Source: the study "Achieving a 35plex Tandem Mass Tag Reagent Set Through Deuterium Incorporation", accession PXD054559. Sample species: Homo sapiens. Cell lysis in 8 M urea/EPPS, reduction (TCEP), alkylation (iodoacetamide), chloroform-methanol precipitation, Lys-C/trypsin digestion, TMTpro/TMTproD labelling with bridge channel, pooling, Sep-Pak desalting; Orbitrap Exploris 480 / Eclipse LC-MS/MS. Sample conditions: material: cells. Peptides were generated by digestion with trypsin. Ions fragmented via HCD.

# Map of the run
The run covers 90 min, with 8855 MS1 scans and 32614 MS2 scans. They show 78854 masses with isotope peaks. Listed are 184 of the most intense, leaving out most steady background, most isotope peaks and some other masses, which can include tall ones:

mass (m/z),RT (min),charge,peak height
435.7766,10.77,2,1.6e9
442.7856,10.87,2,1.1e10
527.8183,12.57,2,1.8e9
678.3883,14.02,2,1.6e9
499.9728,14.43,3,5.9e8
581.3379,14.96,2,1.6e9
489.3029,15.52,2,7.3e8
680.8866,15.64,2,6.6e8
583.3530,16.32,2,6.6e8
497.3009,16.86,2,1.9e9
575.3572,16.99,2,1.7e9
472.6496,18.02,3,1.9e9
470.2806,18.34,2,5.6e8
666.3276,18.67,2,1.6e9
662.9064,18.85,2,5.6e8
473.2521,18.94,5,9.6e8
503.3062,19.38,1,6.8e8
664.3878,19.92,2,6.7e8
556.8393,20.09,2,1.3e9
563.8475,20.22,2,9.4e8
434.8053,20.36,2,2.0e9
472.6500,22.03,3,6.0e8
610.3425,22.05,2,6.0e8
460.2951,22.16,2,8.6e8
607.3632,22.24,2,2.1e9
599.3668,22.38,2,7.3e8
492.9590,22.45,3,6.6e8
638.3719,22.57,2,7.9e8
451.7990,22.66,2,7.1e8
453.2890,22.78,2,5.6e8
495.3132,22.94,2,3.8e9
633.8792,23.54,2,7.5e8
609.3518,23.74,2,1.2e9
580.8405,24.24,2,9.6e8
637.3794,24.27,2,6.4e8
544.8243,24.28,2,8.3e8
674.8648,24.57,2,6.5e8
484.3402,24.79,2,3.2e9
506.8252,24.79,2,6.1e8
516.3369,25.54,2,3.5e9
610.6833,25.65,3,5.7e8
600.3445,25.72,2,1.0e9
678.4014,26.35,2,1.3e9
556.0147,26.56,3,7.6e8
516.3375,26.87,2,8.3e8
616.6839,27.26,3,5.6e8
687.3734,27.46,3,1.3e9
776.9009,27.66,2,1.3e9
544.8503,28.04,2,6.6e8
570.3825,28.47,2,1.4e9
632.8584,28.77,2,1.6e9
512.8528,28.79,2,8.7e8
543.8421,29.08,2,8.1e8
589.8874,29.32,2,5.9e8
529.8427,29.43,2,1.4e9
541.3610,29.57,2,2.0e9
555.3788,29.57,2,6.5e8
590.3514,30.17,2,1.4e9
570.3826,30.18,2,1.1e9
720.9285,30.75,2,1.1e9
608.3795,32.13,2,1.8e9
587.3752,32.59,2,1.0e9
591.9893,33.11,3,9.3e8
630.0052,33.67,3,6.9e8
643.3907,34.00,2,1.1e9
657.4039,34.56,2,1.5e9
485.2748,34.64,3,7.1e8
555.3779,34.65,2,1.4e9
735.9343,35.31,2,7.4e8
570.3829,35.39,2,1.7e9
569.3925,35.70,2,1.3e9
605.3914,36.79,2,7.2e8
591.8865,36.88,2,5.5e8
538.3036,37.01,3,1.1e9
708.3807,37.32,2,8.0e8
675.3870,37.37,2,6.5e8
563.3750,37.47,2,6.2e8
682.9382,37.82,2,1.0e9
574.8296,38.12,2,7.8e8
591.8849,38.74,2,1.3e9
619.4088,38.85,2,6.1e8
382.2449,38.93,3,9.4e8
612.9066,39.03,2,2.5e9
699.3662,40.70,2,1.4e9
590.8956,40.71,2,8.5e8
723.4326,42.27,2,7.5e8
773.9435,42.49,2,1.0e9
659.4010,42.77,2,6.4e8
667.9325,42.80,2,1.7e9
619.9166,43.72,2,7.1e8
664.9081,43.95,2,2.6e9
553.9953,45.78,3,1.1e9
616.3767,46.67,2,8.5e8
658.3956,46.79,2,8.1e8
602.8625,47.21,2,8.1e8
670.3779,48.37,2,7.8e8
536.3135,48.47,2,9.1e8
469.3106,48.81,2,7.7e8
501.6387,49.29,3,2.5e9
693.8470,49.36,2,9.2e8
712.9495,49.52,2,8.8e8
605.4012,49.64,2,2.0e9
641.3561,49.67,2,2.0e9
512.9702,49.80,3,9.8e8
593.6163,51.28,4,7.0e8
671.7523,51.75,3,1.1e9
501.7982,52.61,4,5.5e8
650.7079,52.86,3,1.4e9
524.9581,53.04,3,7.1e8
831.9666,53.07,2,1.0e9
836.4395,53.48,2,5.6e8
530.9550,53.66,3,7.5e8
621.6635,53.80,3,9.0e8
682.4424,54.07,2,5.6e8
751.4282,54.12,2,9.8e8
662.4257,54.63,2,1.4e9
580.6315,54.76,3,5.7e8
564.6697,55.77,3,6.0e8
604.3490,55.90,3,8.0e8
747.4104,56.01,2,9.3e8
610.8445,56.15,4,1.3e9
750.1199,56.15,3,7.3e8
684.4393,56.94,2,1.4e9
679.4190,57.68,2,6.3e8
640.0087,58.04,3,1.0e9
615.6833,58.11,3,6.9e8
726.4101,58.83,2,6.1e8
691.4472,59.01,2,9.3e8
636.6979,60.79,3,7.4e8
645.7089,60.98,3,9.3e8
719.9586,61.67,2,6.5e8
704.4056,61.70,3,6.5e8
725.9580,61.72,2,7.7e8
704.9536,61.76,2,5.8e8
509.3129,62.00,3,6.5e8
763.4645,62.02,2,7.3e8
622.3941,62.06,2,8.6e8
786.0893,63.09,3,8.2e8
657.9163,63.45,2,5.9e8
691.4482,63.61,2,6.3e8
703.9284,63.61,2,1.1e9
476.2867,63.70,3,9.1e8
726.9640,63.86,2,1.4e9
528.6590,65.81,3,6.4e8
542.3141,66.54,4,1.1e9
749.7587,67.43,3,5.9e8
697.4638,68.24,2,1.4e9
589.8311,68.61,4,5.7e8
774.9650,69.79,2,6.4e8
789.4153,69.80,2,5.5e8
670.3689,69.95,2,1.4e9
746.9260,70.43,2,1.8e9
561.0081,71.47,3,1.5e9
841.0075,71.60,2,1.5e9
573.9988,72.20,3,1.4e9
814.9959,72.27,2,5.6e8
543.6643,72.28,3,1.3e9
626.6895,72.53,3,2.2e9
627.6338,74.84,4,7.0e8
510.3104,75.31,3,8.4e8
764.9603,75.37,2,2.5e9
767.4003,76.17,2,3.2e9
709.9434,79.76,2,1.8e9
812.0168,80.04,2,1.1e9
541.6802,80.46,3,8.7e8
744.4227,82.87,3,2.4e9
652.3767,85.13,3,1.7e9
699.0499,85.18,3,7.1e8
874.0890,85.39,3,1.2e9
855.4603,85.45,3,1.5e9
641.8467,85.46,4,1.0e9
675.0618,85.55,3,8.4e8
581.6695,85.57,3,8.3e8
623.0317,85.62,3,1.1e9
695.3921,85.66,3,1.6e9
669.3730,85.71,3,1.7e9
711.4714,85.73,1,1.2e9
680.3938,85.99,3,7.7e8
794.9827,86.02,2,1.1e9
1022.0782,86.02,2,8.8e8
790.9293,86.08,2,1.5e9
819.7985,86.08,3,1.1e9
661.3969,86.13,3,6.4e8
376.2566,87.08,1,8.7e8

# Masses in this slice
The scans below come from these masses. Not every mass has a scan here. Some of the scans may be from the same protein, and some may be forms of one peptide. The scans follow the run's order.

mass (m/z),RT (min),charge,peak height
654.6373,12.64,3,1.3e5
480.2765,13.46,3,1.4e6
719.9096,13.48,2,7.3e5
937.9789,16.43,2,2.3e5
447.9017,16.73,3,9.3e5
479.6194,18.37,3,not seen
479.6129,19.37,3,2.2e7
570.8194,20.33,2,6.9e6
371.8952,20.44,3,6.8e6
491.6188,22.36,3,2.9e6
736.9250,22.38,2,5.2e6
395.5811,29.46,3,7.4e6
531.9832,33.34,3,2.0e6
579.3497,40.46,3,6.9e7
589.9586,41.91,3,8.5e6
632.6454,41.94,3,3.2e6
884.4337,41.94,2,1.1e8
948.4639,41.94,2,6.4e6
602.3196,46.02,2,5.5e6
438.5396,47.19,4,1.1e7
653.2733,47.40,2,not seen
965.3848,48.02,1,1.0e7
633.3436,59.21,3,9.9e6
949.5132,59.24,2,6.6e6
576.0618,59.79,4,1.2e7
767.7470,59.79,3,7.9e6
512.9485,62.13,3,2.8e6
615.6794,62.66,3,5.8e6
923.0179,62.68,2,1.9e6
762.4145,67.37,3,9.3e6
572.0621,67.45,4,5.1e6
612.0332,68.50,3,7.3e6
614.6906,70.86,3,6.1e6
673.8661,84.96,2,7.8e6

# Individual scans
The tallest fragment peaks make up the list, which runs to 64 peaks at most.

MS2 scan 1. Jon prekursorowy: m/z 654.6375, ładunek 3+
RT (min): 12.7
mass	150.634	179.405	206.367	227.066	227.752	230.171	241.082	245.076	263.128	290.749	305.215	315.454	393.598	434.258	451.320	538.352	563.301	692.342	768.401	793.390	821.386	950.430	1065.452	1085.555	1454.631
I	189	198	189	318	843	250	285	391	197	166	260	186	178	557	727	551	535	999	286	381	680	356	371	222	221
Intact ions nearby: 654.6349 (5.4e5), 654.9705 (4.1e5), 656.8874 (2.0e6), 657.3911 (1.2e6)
Assignments:
227.066: internal ED-H2O
245.076: internal ED
305.215: cleaved tag
434.258: b1
451.320: y1
538.352: y2
563.301: b2
692.342: b3
768.401: y4
793.390: a4
821.386: b4
950.430: b5
1065.452: b6
ID: [+304.2071]-EEEEEDEDDSK[+304.2071] (prob. 99%)
Source protein: C-myc promoter-binding protein (DENND4A, Q7Z401)

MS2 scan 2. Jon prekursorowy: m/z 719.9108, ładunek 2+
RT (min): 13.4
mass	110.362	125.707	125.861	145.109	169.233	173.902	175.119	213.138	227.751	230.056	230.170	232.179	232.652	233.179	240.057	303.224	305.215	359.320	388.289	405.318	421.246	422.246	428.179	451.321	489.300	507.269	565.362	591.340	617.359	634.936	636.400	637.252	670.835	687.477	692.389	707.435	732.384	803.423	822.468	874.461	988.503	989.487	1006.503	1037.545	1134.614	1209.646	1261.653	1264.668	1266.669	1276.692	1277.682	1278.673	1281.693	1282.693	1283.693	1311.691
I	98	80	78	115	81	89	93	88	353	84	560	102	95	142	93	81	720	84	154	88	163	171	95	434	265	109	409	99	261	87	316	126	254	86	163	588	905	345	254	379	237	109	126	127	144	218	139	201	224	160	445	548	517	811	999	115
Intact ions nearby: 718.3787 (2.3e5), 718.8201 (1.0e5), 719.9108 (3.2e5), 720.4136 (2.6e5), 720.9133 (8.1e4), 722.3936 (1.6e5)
Assignments:
305.215: cleaved tag
451.321: y1
489.300: b2
565.362: y2
617.359: b3
636.400: y3
707.435: y4
732.384: b4
803.423: b5
822.468: y5
874.461: b6
988.503: b7
ID: [+304.2071]-PSQDAANK[+304.2071] (prob. 99%)
Source protein: Nuclear pore complex protein Nup214 (NUP214, P35658)

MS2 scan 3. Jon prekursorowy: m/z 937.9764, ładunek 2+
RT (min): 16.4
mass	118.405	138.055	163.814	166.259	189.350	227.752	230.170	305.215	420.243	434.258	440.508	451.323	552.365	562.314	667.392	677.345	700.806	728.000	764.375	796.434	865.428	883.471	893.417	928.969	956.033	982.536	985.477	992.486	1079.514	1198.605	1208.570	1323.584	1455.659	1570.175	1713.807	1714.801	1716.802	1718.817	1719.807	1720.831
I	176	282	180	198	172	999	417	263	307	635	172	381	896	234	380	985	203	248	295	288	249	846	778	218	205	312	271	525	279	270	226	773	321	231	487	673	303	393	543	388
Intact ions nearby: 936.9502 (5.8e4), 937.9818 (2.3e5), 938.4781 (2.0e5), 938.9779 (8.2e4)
Assignments:
305.215: cleaved tag
434.258: b1
451.323: y1
552.365: y2
562.314: b2
667.392: y3
677.345: b3
764.375: b4
796.434: y4
865.428: a5
883.471: y5
893.417: b5
928.969: precursor-H2O++
982.536: y6
992.486: b6
1079.514: b7
1198.605: y8
1208.570: b8
1323.584: b9
ID: [+304.2071]-EQDSEVSEDTK[+304.2071] (prob. 99%)
Source protein: SWI/SNF complex subunit SMARCC1 (SMARCC1, Q92922)

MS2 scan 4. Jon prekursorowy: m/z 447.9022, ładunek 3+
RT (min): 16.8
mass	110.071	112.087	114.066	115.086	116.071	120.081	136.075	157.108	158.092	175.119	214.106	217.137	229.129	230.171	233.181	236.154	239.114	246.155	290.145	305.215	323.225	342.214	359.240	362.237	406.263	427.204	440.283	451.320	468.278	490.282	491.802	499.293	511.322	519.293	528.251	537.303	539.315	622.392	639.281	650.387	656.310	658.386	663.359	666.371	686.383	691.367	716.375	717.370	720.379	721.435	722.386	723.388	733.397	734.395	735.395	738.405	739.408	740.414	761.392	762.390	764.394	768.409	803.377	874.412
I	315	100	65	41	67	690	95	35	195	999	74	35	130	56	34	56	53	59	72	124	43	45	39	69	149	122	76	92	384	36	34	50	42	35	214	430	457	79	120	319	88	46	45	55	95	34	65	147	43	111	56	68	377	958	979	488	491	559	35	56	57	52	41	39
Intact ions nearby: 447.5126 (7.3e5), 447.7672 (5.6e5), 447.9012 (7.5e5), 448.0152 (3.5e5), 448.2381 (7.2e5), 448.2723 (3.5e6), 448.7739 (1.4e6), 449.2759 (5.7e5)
Assignments:
110.071: imm. H
112.087: imm. R-NH3
120.081: imm. F
136.075: imm. Y
157.108: y1-H2O
158.092: y1-NH3
175.119: y1
214.106: y3++
290.145: y2
305.215: cleaved tag
427.204: y3
440.283: a1
468.278: b1
511.322: a2
528.251: y4
539.315: b2
639.281: y5-NH3
656.310: y5
658.386: a3
686.383: b3
803.377: y6
874.412: y7
ID: [+304.2071]-YAFQTHDR (prob. 99%)
Source protein: RAC-beta serine/threonine-protein kinase (AKT2, P31751)

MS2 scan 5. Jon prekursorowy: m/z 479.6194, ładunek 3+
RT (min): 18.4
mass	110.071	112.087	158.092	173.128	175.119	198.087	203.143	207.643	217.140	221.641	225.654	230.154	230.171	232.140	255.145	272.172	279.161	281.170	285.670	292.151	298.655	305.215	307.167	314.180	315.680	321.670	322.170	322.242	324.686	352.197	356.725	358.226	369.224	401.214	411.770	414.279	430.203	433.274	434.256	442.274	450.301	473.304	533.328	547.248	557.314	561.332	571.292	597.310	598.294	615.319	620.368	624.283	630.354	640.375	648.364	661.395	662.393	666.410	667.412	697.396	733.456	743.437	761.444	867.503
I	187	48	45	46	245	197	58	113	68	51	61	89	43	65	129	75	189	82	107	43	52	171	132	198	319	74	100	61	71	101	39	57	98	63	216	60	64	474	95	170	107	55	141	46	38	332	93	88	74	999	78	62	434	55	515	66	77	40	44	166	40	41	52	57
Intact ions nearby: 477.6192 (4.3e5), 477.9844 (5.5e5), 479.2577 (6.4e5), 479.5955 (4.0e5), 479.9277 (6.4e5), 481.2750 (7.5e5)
Assignments:
110.071: imm. H
112.087: imm. R-NH3
158.092: y1-NH3
175.119: y1
221.641: b1++
255.145: y2-NH3
272.172: y2
285.670: b2++
305.215: cleaved tag
314.180: b3++
352.197: y3-NH3
369.224: y3
414.279: a1
434.256: y9++
442.274: b1
640.375: y6
697.396: y7
867.503: y9
ID: [+304.2071]-HQGLGGTLPPR (prob. 90%)
Source protein: Protein CASC3 (CASC3, O15234)

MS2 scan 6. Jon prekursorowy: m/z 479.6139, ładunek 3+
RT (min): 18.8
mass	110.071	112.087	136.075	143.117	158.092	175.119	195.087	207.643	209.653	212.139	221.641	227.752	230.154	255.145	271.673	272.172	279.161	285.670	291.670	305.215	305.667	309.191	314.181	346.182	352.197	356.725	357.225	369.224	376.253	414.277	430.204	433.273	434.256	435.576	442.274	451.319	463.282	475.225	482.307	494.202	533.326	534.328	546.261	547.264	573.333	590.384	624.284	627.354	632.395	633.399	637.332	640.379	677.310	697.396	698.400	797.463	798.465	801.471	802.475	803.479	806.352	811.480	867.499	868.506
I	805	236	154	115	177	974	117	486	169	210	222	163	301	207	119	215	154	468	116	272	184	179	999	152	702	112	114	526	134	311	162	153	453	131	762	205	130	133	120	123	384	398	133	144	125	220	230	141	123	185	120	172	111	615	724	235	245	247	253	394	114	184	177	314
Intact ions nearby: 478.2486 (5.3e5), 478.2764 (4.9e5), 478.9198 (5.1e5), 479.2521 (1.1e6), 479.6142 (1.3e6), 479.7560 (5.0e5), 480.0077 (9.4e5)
The same precursor as scan 5 and at about the same time. Recurring here: scan 5's b3++, y1, y2, y3, y6, y7, y9 and y9++.
Assignments:
110.071: imm. H
112.087: imm. R-NH3
158.092: y1-NH3
175.119: y1
221.641: b1++
255.145: y2-NH3
272.172: y2
285.670: b2++
305.215: cleaved tag
305.667: b3-NH3++
314.181: b3++
352.197: y3-NH3
369.224: y3
414.277: a1
434.256: y9++
442.274: b1
482.307: y4
627.354: b3
640.379: y6
697.396: y7
797.463: b5
867.499: y9
ID: [+304.2071]-HQGLGGTLPPR (prob. 99%)
Source protein: Protein CASC3 (CASC3, O15234)

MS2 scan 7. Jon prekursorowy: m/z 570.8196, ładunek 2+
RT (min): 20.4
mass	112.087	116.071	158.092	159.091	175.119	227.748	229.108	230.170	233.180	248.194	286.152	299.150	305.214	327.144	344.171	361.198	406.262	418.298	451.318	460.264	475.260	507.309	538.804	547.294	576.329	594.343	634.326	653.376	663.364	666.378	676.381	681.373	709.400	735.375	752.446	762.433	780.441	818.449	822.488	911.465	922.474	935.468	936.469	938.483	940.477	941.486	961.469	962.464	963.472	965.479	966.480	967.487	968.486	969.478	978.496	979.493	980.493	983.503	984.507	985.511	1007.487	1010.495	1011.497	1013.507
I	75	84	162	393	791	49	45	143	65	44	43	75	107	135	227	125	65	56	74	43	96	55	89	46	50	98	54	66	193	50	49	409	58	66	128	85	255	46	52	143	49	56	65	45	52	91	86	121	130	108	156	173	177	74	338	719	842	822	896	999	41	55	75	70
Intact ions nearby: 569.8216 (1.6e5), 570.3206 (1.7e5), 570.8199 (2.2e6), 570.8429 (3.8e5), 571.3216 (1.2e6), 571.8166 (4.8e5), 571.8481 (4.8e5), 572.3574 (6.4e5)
Assignments:
112.087: imm. R-NH3
158.092: y1-NH3
159.091: imm. W
175.119: y1
305.214: cleaved tag
344.171: y2-NH3
361.198: y2
406.262: b1
460.264: y3
507.309: b2
547.294: y4
576.329: b3-H2O
594.343: b3
634.326: y5
653.376: a4
663.364: b4-H2O
681.373: b4
735.375: y6
752.446: a5
762.433: b5-H2O
780.441: b5
ID: [+304.2071]-TTSSVWR (prob. 99%)
Source protein: CDK5 regulatory subunit-associated protein 2 (CDK5RAP2, Q96SN8)

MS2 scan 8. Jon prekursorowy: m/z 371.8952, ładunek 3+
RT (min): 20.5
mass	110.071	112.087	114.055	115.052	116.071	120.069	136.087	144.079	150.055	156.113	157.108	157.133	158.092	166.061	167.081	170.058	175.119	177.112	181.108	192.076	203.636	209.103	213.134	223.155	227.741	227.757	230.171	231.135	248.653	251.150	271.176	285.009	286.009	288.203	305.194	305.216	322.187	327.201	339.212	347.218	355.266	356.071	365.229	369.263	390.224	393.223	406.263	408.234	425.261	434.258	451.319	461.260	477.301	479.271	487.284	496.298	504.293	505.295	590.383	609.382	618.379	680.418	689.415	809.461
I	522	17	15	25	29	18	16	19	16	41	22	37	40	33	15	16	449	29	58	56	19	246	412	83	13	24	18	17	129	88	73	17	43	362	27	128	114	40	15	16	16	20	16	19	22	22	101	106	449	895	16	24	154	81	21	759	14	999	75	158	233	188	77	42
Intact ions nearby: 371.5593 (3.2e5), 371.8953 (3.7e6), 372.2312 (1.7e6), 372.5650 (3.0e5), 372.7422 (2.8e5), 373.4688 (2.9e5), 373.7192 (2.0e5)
Assignments:
110.071: imm. H
112.087: imm. R-NH3
157.108: y1-H2O
158.092: y1-NH3
175.119: y1
181.108: internal AH-CO
209.103: internal AH
213.134: y3++
223.155: internal HL-CO
248.653: y4++
251.150: internal HL
271.176: y2-NH3
288.203: y2
305.194: y5++
305.216: cleaved tag
322.187: internal LAH
393.223: internal ALAH
406.263: a1
408.234: y3-NH3
425.261: y3
434.258: b1
477.301: a2
479.271: y4-NH3
487.284: b2-H2O
496.298: y4
505.295: b2
590.383: a3
609.382: y5
618.379: b3
680.418: y6
689.415: b4
ID: [+304.2071]-EALAHLR (prob. 99%)
Source protein: 2-(3-amino-3-carboxypropyl)histidine synthase subunit 2 (DPH2, Q9BQC3) (or a close relative)

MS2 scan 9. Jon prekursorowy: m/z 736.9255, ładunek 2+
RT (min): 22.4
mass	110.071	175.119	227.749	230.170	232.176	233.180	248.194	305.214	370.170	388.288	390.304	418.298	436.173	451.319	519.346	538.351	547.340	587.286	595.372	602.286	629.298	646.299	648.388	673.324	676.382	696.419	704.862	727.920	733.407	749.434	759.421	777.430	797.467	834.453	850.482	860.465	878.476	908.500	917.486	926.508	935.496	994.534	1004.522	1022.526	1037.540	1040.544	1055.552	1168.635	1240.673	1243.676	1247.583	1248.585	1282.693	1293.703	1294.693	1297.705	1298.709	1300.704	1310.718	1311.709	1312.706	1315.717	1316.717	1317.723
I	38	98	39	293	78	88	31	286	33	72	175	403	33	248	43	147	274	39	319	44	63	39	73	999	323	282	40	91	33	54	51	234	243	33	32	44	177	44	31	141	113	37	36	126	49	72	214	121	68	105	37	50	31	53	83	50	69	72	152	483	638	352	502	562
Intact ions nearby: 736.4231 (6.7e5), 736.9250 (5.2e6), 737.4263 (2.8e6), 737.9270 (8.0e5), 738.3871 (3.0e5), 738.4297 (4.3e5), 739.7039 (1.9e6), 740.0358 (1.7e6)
Assignments:
305.214: cleaved tag
390.304: a1
418.298: b1
451.319: y1
519.346: a2
538.351: y2
547.340: b2
595.372: y3
648.388: a3
676.382: b3
696.419: y4
727.920: precursor-H2O++
749.434: a4
759.421: b4-H2O
777.430: b4
797.467: y5
850.482: a5
860.465: b5-H2O
878.476: b5
908.500: y6-H2O
917.486: b6-H2O
926.508: y6
935.496: b6
994.534: a7
1004.522: b7-H2O
1022.526: b7
1037.540: y7-H2O
1055.552: y7
ID: [+304.2071]-LEETTGSK[+304.2071] (prob. 99%)
Source protein: 2-(3-amino-3-carboxypropyl)histidine synthase subunit 2 (DPH2, Q9BQC3)

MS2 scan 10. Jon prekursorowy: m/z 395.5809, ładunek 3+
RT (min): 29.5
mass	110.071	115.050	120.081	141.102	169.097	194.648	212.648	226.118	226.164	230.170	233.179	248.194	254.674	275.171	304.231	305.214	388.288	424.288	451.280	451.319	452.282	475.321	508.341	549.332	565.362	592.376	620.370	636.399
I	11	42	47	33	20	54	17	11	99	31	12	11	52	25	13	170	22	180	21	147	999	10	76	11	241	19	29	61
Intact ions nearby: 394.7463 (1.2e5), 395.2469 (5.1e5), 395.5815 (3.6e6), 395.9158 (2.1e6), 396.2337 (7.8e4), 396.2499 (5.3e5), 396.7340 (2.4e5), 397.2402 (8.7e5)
Assignments: nothing assigned
ID: unidentified

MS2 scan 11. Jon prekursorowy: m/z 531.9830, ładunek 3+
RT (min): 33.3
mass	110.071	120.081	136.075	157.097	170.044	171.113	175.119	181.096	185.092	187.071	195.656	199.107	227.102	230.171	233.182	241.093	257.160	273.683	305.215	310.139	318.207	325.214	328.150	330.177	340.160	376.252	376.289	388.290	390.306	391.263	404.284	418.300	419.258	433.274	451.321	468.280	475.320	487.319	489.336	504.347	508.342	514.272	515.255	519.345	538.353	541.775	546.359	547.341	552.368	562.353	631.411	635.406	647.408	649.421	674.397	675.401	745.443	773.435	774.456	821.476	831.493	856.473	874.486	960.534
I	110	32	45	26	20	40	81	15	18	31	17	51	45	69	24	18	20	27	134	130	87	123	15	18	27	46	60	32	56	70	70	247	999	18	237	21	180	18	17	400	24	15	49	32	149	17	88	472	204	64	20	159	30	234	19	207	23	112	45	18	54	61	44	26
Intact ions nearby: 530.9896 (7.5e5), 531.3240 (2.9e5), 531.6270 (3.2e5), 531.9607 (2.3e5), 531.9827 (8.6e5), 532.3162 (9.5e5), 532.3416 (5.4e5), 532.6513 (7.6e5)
Assignments:
305.215: cleaved tag
310.139: internal PET-H2O
325.214: y3++
328.150: internal PET
390.306: a1
418.300: b1
451.321: y1
519.345: a2
547.341: b2
552.368: y2
631.411: y3-H2O
649.421: y3
745.443: a4
773.435: b4
856.473: b5-H2O
874.486: b5
ID: [+304.2071]-LEPETAPTK[+304.2071] (prob. 99%)
Source protein: Protein PRR14L (PRR14L, Q5THK1)

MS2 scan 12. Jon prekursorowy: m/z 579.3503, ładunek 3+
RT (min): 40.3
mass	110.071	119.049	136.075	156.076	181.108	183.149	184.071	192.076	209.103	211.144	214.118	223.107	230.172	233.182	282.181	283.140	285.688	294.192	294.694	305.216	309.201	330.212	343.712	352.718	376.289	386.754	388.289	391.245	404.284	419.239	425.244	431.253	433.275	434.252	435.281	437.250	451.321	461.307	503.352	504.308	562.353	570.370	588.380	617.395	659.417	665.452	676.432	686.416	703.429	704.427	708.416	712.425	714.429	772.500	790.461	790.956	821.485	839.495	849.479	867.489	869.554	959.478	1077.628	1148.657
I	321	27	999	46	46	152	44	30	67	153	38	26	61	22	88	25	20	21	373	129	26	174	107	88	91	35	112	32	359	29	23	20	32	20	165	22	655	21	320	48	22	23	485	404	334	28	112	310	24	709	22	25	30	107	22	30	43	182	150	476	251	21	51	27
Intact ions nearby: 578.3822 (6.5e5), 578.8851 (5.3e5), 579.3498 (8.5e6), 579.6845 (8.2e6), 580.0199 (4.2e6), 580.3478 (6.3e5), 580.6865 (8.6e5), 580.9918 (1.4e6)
Assignments:
110.071: imm. H
136.075: imm. Y
181.108: internal AH-CO
183.149: internal PL-CO
209.103: internal AH
211.144: internal PL
214.118: internal VN
282.181: internal PLA
294.694: y2++
305.216: cleaved tag
330.212: y3++
376.289: a1
386.754: y4++
404.284: b1
419.239: internal PLAH
435.281: y5++
451.321: y1
503.352: b2
570.370: y2-H2O
588.380: y2
617.395: b3
659.417: y3
676.432: a4
686.416: b4-H2O
704.427: b4
772.500: y4
839.495: a5
849.479: b5-H2O
867.489: b5
869.554: y5
1077.628: b7
1148.657: b8
ID: [+304.2071]-VVNSYPLAHK[+304.2071] (prob. 99%)
Source protein: Probable ATP-dependent RNA helicase DDX20 (DDX20, Q9UHI6)

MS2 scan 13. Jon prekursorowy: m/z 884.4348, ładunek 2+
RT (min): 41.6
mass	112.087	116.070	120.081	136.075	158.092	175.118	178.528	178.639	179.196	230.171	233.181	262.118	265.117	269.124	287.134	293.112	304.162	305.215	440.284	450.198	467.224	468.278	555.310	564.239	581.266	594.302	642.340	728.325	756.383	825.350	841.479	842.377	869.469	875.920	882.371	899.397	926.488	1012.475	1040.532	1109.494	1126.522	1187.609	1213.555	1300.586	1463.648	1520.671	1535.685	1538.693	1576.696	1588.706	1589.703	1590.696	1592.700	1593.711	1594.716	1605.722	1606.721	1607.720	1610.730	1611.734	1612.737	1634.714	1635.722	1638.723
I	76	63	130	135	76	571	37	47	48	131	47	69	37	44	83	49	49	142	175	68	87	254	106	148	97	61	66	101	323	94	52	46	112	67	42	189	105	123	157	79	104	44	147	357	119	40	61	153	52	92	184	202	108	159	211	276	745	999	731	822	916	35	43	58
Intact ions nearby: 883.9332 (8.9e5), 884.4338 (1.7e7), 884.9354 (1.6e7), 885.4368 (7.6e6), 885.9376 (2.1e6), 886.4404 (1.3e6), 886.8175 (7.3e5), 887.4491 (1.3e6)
Assignments:
112.087: imm. R-NH3
120.081: imm. F
136.075: imm. Y
158.092: y1-NH3
175.118: y1
287.134: y2-NH3
304.162: y2
305.215: cleaved tag
440.284: a1
450.198: y7++
467.224: y3
468.278: b1
555.310: b2
564.239: y4-NH3
581.266: y4
642.340: b3
756.383: b4
825.350: y6-NH3
842.377: y6
869.469: b5
875.920: precursor-NH3++
882.371: y7-NH3
899.397: y7
926.488: b6
1012.475: y8
1040.532: b7
1109.494: y9-NH3
1126.522: y9
1187.609: b8
1213.555: y10
1300.586: y11
ID: [+304.2071]-YSSNLGNFNYER (prob. 99%)
Source protein: a variant or close relative of Apoptosis inhibitor 5 (API5, Q9BZZ5)

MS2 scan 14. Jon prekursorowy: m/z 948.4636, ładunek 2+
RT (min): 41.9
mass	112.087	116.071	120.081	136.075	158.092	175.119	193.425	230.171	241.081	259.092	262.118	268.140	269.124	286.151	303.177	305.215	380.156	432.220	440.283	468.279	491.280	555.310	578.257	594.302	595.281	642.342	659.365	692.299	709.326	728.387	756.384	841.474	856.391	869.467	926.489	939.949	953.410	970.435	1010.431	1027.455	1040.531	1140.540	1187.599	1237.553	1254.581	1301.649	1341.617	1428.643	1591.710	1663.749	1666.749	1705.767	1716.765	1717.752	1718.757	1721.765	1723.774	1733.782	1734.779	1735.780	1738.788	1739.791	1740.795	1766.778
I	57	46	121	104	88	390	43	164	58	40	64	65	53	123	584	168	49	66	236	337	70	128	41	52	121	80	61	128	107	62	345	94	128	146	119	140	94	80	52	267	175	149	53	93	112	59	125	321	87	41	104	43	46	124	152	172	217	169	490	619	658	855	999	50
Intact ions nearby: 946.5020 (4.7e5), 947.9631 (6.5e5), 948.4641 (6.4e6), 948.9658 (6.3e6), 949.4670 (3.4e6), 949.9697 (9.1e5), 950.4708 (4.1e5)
Assignments:
112.087: imm. R-NH3
120.081: imm. F
136.075: imm. Y
158.092: y1-NH3
175.119: y1
262.118: internal NF
286.151: y2-NH3
303.177: y2
305.215: cleaved tag
432.220: y3
440.283: a1
468.279: b1
555.310: b2
578.257: y4-NH3
595.281: y4
642.342: b3
692.299: y5-NH3
709.326: y5
728.387: a4
756.384: b4
841.474: a5
856.391: y6
869.467: b5
926.489: b6
939.949: precursor-NH3++
953.410: y7-NH3
970.435: y7
1010.431: y8-NH3
1027.455: y8
1040.531: b7
1140.540: y9
1187.599: b8
1237.553: y10-NH3
1254.581: y10
1301.649: b9
1341.617: y11
1428.643: y12
ID: [+304.2071]-YSSNLGNFNYEQR (prob. 99%)
Source protein: Apoptosis inhibitor 5 (API5, Q9BZZ5)

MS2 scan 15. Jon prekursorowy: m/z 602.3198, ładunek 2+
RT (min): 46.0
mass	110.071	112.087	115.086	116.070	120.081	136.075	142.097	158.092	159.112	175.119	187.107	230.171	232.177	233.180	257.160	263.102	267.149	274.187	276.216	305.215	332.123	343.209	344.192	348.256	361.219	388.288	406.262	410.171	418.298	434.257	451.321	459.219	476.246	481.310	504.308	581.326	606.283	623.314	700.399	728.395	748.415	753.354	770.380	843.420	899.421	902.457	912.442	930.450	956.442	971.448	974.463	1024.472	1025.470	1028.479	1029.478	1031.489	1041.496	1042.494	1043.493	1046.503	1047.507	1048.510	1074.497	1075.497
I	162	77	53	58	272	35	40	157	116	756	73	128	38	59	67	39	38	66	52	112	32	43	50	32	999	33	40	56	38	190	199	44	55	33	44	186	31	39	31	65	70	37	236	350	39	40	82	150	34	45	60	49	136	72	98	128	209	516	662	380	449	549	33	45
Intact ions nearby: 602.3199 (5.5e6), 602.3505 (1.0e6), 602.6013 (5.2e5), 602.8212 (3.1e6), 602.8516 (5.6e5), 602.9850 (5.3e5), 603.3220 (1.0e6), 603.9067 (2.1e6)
Assignments:
112.087: imm. R-NH3
120.081: imm. F
158.092: y1-NH3
159.112: internal SV-CO
175.119: y1
187.107: internal SV
257.160: y2-NH3
263.102: internal FD
274.187: y2
305.215: cleaved tag
343.209: y3-H2O
344.192: y3-NH3
361.219: y3
406.262: a1
410.171: internal FFD
434.257: b1
459.219: y4-NH3
476.246: y4
581.326: b2
606.283: y5-NH3
623.314: y5
700.399: a3
728.395: b3
753.354: y6-NH3
770.380: y6
843.420: b4
902.457: a5
912.442: b5-H2O
930.450: b5
ID: [+304.2071]-EFFDSVR (prob. 99%)
Source protein: Isoform 4 of Leucine-rich repeat flightless-interacting protein 1 (LRRFIP1, Q32MZ4-4)

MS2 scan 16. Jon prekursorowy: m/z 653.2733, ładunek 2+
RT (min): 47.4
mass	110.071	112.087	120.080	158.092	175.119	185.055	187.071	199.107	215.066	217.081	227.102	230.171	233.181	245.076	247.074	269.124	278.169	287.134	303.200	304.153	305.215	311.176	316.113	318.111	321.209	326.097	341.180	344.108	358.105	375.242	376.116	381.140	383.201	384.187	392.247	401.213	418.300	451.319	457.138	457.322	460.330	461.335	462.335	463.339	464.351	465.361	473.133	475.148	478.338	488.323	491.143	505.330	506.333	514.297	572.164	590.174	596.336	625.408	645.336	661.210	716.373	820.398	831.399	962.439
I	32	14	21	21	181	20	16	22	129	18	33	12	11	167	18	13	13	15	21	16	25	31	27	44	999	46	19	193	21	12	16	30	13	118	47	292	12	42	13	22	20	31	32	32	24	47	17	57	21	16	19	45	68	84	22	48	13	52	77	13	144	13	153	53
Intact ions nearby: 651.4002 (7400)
Assignments:
112.087: imm. R-NH3
158.092: y1-NH3
175.119: y1
187.071: a2
199.107: internal PE-CO
215.066: b2
217.081: internal DE-CO
227.102: internal PE
245.076: internal DE
247.074: internal MD
287.134: y2-NH3
316.113: a3
318.111: internal MDA
326.097: b3-H2O
344.108: b3
358.105: internal DEM-H2O
376.116: internal DEM
383.201: y3-H2O
384.187: y3-NH3
401.213: y3
457.138: b4-H2O
475.148: b4
491.143: internal DEMD
514.297: y4
572.164: b5-H2O
590.174: b5
645.336: y5
661.210: b6
716.373: y6
831.399: y7
962.439: y8
ID: [+42.0106]-GDEMDAMIPER (prob. 99%)
Source protein: Nuclear pore complex protein Nup214 (NUP214, P35658)

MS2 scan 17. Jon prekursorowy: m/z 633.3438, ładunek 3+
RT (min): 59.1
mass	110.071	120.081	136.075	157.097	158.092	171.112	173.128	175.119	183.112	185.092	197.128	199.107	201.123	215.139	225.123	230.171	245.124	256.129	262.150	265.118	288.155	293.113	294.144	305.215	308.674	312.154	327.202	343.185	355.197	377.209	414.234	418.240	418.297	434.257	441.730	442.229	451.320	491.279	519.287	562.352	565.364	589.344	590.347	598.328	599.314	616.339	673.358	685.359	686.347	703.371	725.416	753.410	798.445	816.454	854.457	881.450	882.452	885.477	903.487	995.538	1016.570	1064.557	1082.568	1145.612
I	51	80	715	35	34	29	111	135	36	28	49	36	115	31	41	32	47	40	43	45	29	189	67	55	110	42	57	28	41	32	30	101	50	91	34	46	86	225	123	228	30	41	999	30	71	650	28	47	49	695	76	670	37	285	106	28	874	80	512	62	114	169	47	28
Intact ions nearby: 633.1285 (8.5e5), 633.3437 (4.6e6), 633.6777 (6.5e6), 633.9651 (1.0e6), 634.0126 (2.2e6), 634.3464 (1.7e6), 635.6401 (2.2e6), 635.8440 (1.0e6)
Assignments:
136.075: imm. Y
157.097: internal GV
158.092: y1-NH3
171.112: internal PT-CO
173.128: internal IS-CO
175.119: y1
183.112: internal IS-H2O
185.092: internal SP
199.107: internal PT
201.123: internal IS
245.124: y2-NH3
256.129: internal PTG
262.150: y2
265.118: internal YE-CO
288.155: internal SLS
293.113: internal YE
305.215: cleaved tag
308.674: y6++
343.185: y7-H2O++
355.197: internal PTGV
418.240: y4
434.257: b1
442.229: internal PTGVS
491.279: b2
519.287: y5
562.352: a3
590.347: b3
598.328: y6-H2O
599.314: y6-NH3
616.339: y6
685.359: y7-H2O
686.347: y7-NH3
703.371: y7
725.416: a4
753.410: b4
798.445: y8-H2O
816.454: y8
854.457: a5
882.452: b5
885.477: y9-H2O
903.487: y9
995.538: b6
1016.570: y10
1064.557: b7-H2O
1082.568: b7
1145.612: y11
ID: [+304.2071]-EGVYEISLSPTGVSR (prob. 99%)
Source protein: Alpha-ketoglutarate-dependent dioxygenase alkB homolog 3 (ALKBH3, Q96Q83)

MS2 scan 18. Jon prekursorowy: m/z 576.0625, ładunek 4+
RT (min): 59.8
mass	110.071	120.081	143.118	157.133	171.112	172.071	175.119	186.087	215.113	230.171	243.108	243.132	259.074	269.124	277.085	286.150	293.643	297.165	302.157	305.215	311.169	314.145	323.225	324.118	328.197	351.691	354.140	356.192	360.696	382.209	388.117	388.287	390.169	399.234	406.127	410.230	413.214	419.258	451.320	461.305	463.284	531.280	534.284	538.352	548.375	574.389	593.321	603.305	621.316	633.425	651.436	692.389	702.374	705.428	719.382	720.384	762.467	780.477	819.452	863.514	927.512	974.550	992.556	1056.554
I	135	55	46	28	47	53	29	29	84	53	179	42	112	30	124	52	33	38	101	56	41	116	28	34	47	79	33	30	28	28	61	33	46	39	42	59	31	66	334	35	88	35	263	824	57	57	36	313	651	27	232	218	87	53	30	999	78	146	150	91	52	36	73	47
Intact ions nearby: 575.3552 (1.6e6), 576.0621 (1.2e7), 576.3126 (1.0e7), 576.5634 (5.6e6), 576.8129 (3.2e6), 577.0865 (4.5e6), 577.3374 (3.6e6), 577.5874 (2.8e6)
Assignments:
143.118: internal VA-CO
171.112: internal VA
172.071: internal GGG
186.087: internal AGG
243.108: internal AGGG
243.132: internal IE
259.074: internal EM[+15.9949]-H2O
277.085: internal EM[+15.9949]
305.215: cleaved tag
388.117: internal EM[+15.9949]E-H2O
390.169: internal IEM[+15.9949]
406.127: internal EM[+15.9949]E
419.258: b1
451.320: y1
534.284: b2
538.352: y2
593.321: a3
603.305: b3-H2O
621.316: b3
633.425: y3-H2O
651.436: y3
692.389: a4
702.374: b4-H2O
720.384: b4
762.467: y4-H2O
780.477: y4
819.452: b5
863.514: y5-CH4SO
927.512: y5
992.556: y6-CH4SO
1056.554: y6
ID: [+304.2071]-NDSVVAGGGAIEM[+15.9949]ELSK[+304.2071] (prob. 99%)
Source protein: T-complex protein 1 subunit eta (CCT7, Q99832)

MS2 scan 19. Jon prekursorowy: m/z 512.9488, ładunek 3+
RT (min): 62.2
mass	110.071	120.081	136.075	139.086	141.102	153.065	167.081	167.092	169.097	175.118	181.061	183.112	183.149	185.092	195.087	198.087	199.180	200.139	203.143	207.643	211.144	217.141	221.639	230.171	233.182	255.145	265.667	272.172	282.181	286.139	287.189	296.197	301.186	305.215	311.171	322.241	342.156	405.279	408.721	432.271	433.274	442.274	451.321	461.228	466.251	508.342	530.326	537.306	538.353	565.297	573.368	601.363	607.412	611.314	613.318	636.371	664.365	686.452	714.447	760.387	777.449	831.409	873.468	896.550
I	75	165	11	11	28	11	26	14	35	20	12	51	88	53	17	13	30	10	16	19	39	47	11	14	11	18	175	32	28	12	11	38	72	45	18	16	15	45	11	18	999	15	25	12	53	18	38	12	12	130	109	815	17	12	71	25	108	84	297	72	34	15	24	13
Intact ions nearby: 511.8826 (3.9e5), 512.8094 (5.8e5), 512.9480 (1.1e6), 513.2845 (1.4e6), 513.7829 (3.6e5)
Assignments:
110.071: imm. H
120.081: imm. F
175.118: y1
255.145: y2-NH3
272.172: y2
305.215: cleaved tag
466.251: y4
537.306: a2
565.297: b2
613.318: y5
636.371: a3
664.365: b3
760.387: y6
777.449: b4
873.468: y7
ID: [+304.2071]-EMVIFFGHPR (prob. 99%)
Source protein: Kelch repeat and BTB domain-containing protein 6 (KBTBD6, Q86V97) (or a close relative)

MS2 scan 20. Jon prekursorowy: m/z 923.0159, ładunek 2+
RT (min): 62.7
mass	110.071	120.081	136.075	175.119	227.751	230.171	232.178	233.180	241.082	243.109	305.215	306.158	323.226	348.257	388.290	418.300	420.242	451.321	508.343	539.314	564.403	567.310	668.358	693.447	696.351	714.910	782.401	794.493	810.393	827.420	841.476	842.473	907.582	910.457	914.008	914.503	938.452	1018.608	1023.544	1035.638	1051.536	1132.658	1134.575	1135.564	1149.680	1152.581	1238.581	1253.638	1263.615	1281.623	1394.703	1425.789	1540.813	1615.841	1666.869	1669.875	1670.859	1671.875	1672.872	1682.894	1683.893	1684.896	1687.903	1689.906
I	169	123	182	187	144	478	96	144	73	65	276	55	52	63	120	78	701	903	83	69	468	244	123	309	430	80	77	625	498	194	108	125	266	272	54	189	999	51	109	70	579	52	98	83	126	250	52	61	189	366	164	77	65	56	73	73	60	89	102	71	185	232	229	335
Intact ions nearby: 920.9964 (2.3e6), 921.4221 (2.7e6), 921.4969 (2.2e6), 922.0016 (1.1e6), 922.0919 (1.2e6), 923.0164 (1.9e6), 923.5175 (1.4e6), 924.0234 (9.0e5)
Assignments:
120.081: imm. F
243.109: internal NQ
305.215: cleaved tag
420.242: b1
451.321: y1
539.314: a2
564.403: y2
567.310: b2
668.358: a3
693.447: y3
696.351: b3
782.401: a4
794.493: y4
810.393: b4
907.582: y5
910.457: a5
914.008: precursor-H2O++
914.503: precursor-NH3++
938.452: b5
1018.608: y6-NH3
1023.544: a6
1035.638: y6
1051.536: b6
1132.658: y7-NH3
1134.575: b7-H2O
1135.564: b7-NH3
1149.680: y7
1152.581: b7
1253.638: a8
1263.615: b8-H2O
1281.623: b8
1394.703: b9
1425.789: y9
ID: [+304.2071]-DFENQITELK[+304.2071] (prob. 99%)
Source protein: CDK5 regulatory subunit-associated protein 2 (CDK5RAP2, Q96SN8)

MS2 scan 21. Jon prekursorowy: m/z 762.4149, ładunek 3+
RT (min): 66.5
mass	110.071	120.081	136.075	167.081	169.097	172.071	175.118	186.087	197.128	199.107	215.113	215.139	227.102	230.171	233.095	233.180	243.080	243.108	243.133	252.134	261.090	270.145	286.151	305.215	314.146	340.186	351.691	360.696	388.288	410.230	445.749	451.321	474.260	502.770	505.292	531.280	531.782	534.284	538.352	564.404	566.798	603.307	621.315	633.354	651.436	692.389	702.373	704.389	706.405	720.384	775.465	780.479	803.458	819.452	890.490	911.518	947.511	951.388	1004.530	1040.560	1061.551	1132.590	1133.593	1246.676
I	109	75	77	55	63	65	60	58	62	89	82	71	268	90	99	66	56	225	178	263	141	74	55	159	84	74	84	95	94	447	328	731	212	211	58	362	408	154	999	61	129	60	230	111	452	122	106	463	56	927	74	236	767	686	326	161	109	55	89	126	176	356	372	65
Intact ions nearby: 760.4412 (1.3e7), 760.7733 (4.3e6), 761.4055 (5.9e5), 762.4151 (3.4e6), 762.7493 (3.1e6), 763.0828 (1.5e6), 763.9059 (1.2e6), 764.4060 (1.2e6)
Relative to scan 18, this peptide measures about 16.00 Da lighter. Shared peaks include that scan's b2, b3, b4, b5, y1, y2, y3 and y4. Moved by the same mass: scan 18's y5 to 911.518, y6 to 1040.560.
Assignments:
172.071: internal GGG
186.087: internal AGG
215.139: internal IE-CO
233.095: internal EM-CO
243.080: internal EM-H2O
243.108: internal AGGG
243.133: internal IE
261.090: internal EM
305.215: cleaved tag
451.321: y1
534.284: b2
538.352: y2
603.307: b3-H2O
621.315: b3
651.436: y3
692.389: a4
702.373: b4-H2O
720.384: b4
780.479: y4
819.452: b5
890.490: b6
911.518: y5
947.511: b7
1004.530: b8
1040.560: y6
1061.551: b9
1132.590: b10
1133.593: b10 iso1
ID: [+304.2071]-NDSVVAGGGAIEMELSK[+304.2071] (prob. 99%)
Source protein: T-complex protein 1 subunit eta (CCT7, Q99832)

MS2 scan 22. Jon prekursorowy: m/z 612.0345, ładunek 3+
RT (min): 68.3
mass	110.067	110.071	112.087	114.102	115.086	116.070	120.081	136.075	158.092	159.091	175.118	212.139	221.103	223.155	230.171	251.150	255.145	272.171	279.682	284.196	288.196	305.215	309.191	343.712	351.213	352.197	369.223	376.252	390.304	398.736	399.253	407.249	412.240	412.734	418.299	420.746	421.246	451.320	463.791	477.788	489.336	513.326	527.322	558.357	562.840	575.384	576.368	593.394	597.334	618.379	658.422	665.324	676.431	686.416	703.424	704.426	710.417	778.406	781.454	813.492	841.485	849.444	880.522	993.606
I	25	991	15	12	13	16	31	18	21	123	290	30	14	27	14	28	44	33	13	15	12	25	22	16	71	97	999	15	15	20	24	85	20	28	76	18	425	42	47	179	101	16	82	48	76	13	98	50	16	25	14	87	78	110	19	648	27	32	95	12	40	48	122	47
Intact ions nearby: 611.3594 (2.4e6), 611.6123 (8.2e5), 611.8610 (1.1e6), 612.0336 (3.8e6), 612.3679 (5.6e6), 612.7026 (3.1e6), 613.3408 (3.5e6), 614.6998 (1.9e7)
Assignments:
110.071: imm. H
112.087: imm. R-NH3
158.092: y1-NH3
175.118: y1
223.155: internal HL-CO
251.150: internal HL
255.145: y2-NH3
272.171: y2
284.196: internal LVA
305.215: cleaved tag
351.213: y3-H2O
352.197: y3-NH3
369.223: y3
390.304: a1
412.240: b5-H2O++
412.734: b5-NH3++
418.299: b1
421.246: b5++
477.788: b6++
489.336: b2
527.322: b7++
558.357: b3-H2O
562.840: b8++
576.368: b3
597.334: y5
676.431: a4
686.416: b4-H2O
704.426: b4
710.417: y6
781.454: y7
813.492: a5
841.485: b5
880.522: y8
993.606: y9
ID: [+304.2071]-LASQHLVAILDPPR (prob. 99%)
Source protein: tRNA (uracil-5-)-methyltransferase homolog A (TRMT2A, Q8IZ69)

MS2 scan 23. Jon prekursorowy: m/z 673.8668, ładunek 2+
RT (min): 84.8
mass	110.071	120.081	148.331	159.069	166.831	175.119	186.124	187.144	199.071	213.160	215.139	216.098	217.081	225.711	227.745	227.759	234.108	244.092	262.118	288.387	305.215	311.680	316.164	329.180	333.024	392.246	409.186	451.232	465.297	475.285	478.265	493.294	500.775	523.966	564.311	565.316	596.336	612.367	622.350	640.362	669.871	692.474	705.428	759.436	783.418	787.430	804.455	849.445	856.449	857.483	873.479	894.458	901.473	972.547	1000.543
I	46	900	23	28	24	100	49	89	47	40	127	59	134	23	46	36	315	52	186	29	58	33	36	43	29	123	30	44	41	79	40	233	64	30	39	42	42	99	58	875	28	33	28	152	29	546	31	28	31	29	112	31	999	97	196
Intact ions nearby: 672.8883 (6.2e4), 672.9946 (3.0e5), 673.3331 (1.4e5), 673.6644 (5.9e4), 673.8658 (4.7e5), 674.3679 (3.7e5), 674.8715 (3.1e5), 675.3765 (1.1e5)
Assignments:
120.081: imm. F
187.144: internal LT-CO
213.160: internal VL
215.139: internal LT
216.098: y2-H2O
217.081: y2-NH3
234.108: y2
262.118: internal FN
305.215: cleaved tag
329.180: y3-H2O
392.246: b1
409.186: internal FFN
465.297: a2
475.285: b2-H2O
493.294: b2
612.367: a3
622.350: b3-H2O
640.362: b3
759.436: a4
787.430: b4
873.479: a5
901.473: b5
972.547: a6
1000.543: b6
ID: [+304.2071]-STFFNVLTN (prob. 99%)
Source protein: Obg-like ATPase 1 (OLA1, Q9NTK5)

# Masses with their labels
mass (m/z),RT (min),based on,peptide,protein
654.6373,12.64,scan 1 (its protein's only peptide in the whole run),[+304.2071]-EEEEEDEDDSK[+304.2071],DENND4A (rests on one peptide)
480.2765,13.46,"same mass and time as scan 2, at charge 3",[+304.2071]-PSQDAANK[+304.2071],NUP214
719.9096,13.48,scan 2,[+304.2071]-PSQDAANK[+304.2071],NUP214
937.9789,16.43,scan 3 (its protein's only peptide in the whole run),[+304.2071]-EQDSEVSEDTK[+304.2071],SMARCC1 (rests on one peptide)
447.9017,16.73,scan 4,[+304.2071]-YAFQTHDR,AKT2
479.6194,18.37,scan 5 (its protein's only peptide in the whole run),[+304.2071]-HQGLGGTLPPR,CASC3 (rests on one peptide)
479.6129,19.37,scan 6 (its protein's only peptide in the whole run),[+304.2071]-HQGLGGTLPPR,CASC3 (rests on one peptide)
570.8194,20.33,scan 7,[+304.2071]-TTSSVWR,CDK5RAP2
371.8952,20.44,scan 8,[+304.2071]-EALAHLR,DPH2 (or a close relative)
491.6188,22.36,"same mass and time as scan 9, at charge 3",[+304.2071]-LEETTGSK[+304.2071],DPH2
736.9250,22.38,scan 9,[+304.2071]-LEETTGSK[+304.2071],DPH2
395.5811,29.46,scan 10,not assigned,-
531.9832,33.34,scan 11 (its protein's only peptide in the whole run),[+304.2071]-LEPETAPTK[+304.2071],PRR14L (rests on one peptide)
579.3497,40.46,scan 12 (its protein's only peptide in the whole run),[+304.2071]-VVNSYPLAHK[+304.2071],DDX20 (rests on one peptide)
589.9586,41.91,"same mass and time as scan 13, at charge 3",[+304.2071]-YSSNLGNFNYER,a variant or close relative of API5
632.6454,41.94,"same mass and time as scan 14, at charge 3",[+304.2071]-YSSNLGNFNYEQR,API5
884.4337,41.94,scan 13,[+304.2071]-YSSNLGNFNYER,a variant or close relative of API5
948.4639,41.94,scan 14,[+304.2071]-YSSNLGNFNYEQR,API5
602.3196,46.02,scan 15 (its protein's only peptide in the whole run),[+304.2071]-EFFDSVR,LRRFIP1 (rests on one peptide)
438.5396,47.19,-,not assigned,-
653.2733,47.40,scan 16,[+42.0106]-GDEMDAMIPER,NUP214
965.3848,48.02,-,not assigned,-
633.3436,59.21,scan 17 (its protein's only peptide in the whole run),[+304.2071]-EGVYEISLSPTGVSR,ALKBH3 (rests on one peptide)
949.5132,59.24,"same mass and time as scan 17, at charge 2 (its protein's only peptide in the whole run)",[+304.2071]-EGVYEISLSPTGVSR,ALKBH3 (rests on one peptide)
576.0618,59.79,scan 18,[+304.2071]-NDSVVAGGGAIEM[+15.9949]ELSK[+304.2071],CCT7
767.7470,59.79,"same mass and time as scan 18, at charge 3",[+304.2071]-NDSVVAGGGAIEM[+15.9949]ELSK[+304.2071],CCT7
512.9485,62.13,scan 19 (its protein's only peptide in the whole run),[+304.2071]-EMVIFFGHPR,KBTBD6 (or a close relative) (rests on one peptide)
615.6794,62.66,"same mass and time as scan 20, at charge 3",[+304.2071]-DFENQITELK[+304.2071],CDK5RAP2
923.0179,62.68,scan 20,[+304.2071]-DFENQITELK[+304.2071],CDK5RAP2
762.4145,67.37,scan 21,[+304.2071]-NDSVVAGGGAIEMELSK[+304.2071],CCT7
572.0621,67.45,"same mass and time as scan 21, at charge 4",[+304.2071]-NDSVVAGGGAIEMELSK[+304.2071],CCT7
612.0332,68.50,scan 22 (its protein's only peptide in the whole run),[+304.2071]-LASQHLVAILDPPR,TRMT2A (rests on one peptide)
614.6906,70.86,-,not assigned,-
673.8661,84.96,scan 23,[+304.2071]-STFFNVLTN,OLA1

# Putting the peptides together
- Scans 2 and 16: 2 peptides of Nuclear pore complex protein Nup214 (NUP214, P35658). These scans cover residues 2-12 and 1893-1900 of its 2090 residues.
- Scans 7 and 20: 2 peptides of CDK5 regulatory subunit-associated protein 2 (CDK5RAP2, Q96SN8). These scans cover residues 62-71 and 1029-1035 of its 1893 residues.
- Scans 8 and 9: 2 peptides of 2-(3-amino-3-carboxypropyl)histidine synthase subunit 2 (DPH2, Q9BQC3). These scans cover residues 69-76 and 298-304 of its 489 residues. 1 of the peptides could also come from a close relative.
- Scans 13 and 14: 2 peptides of Apoptosis inhibitor 5 (API5, Q9BZZ5) or of its close relatives.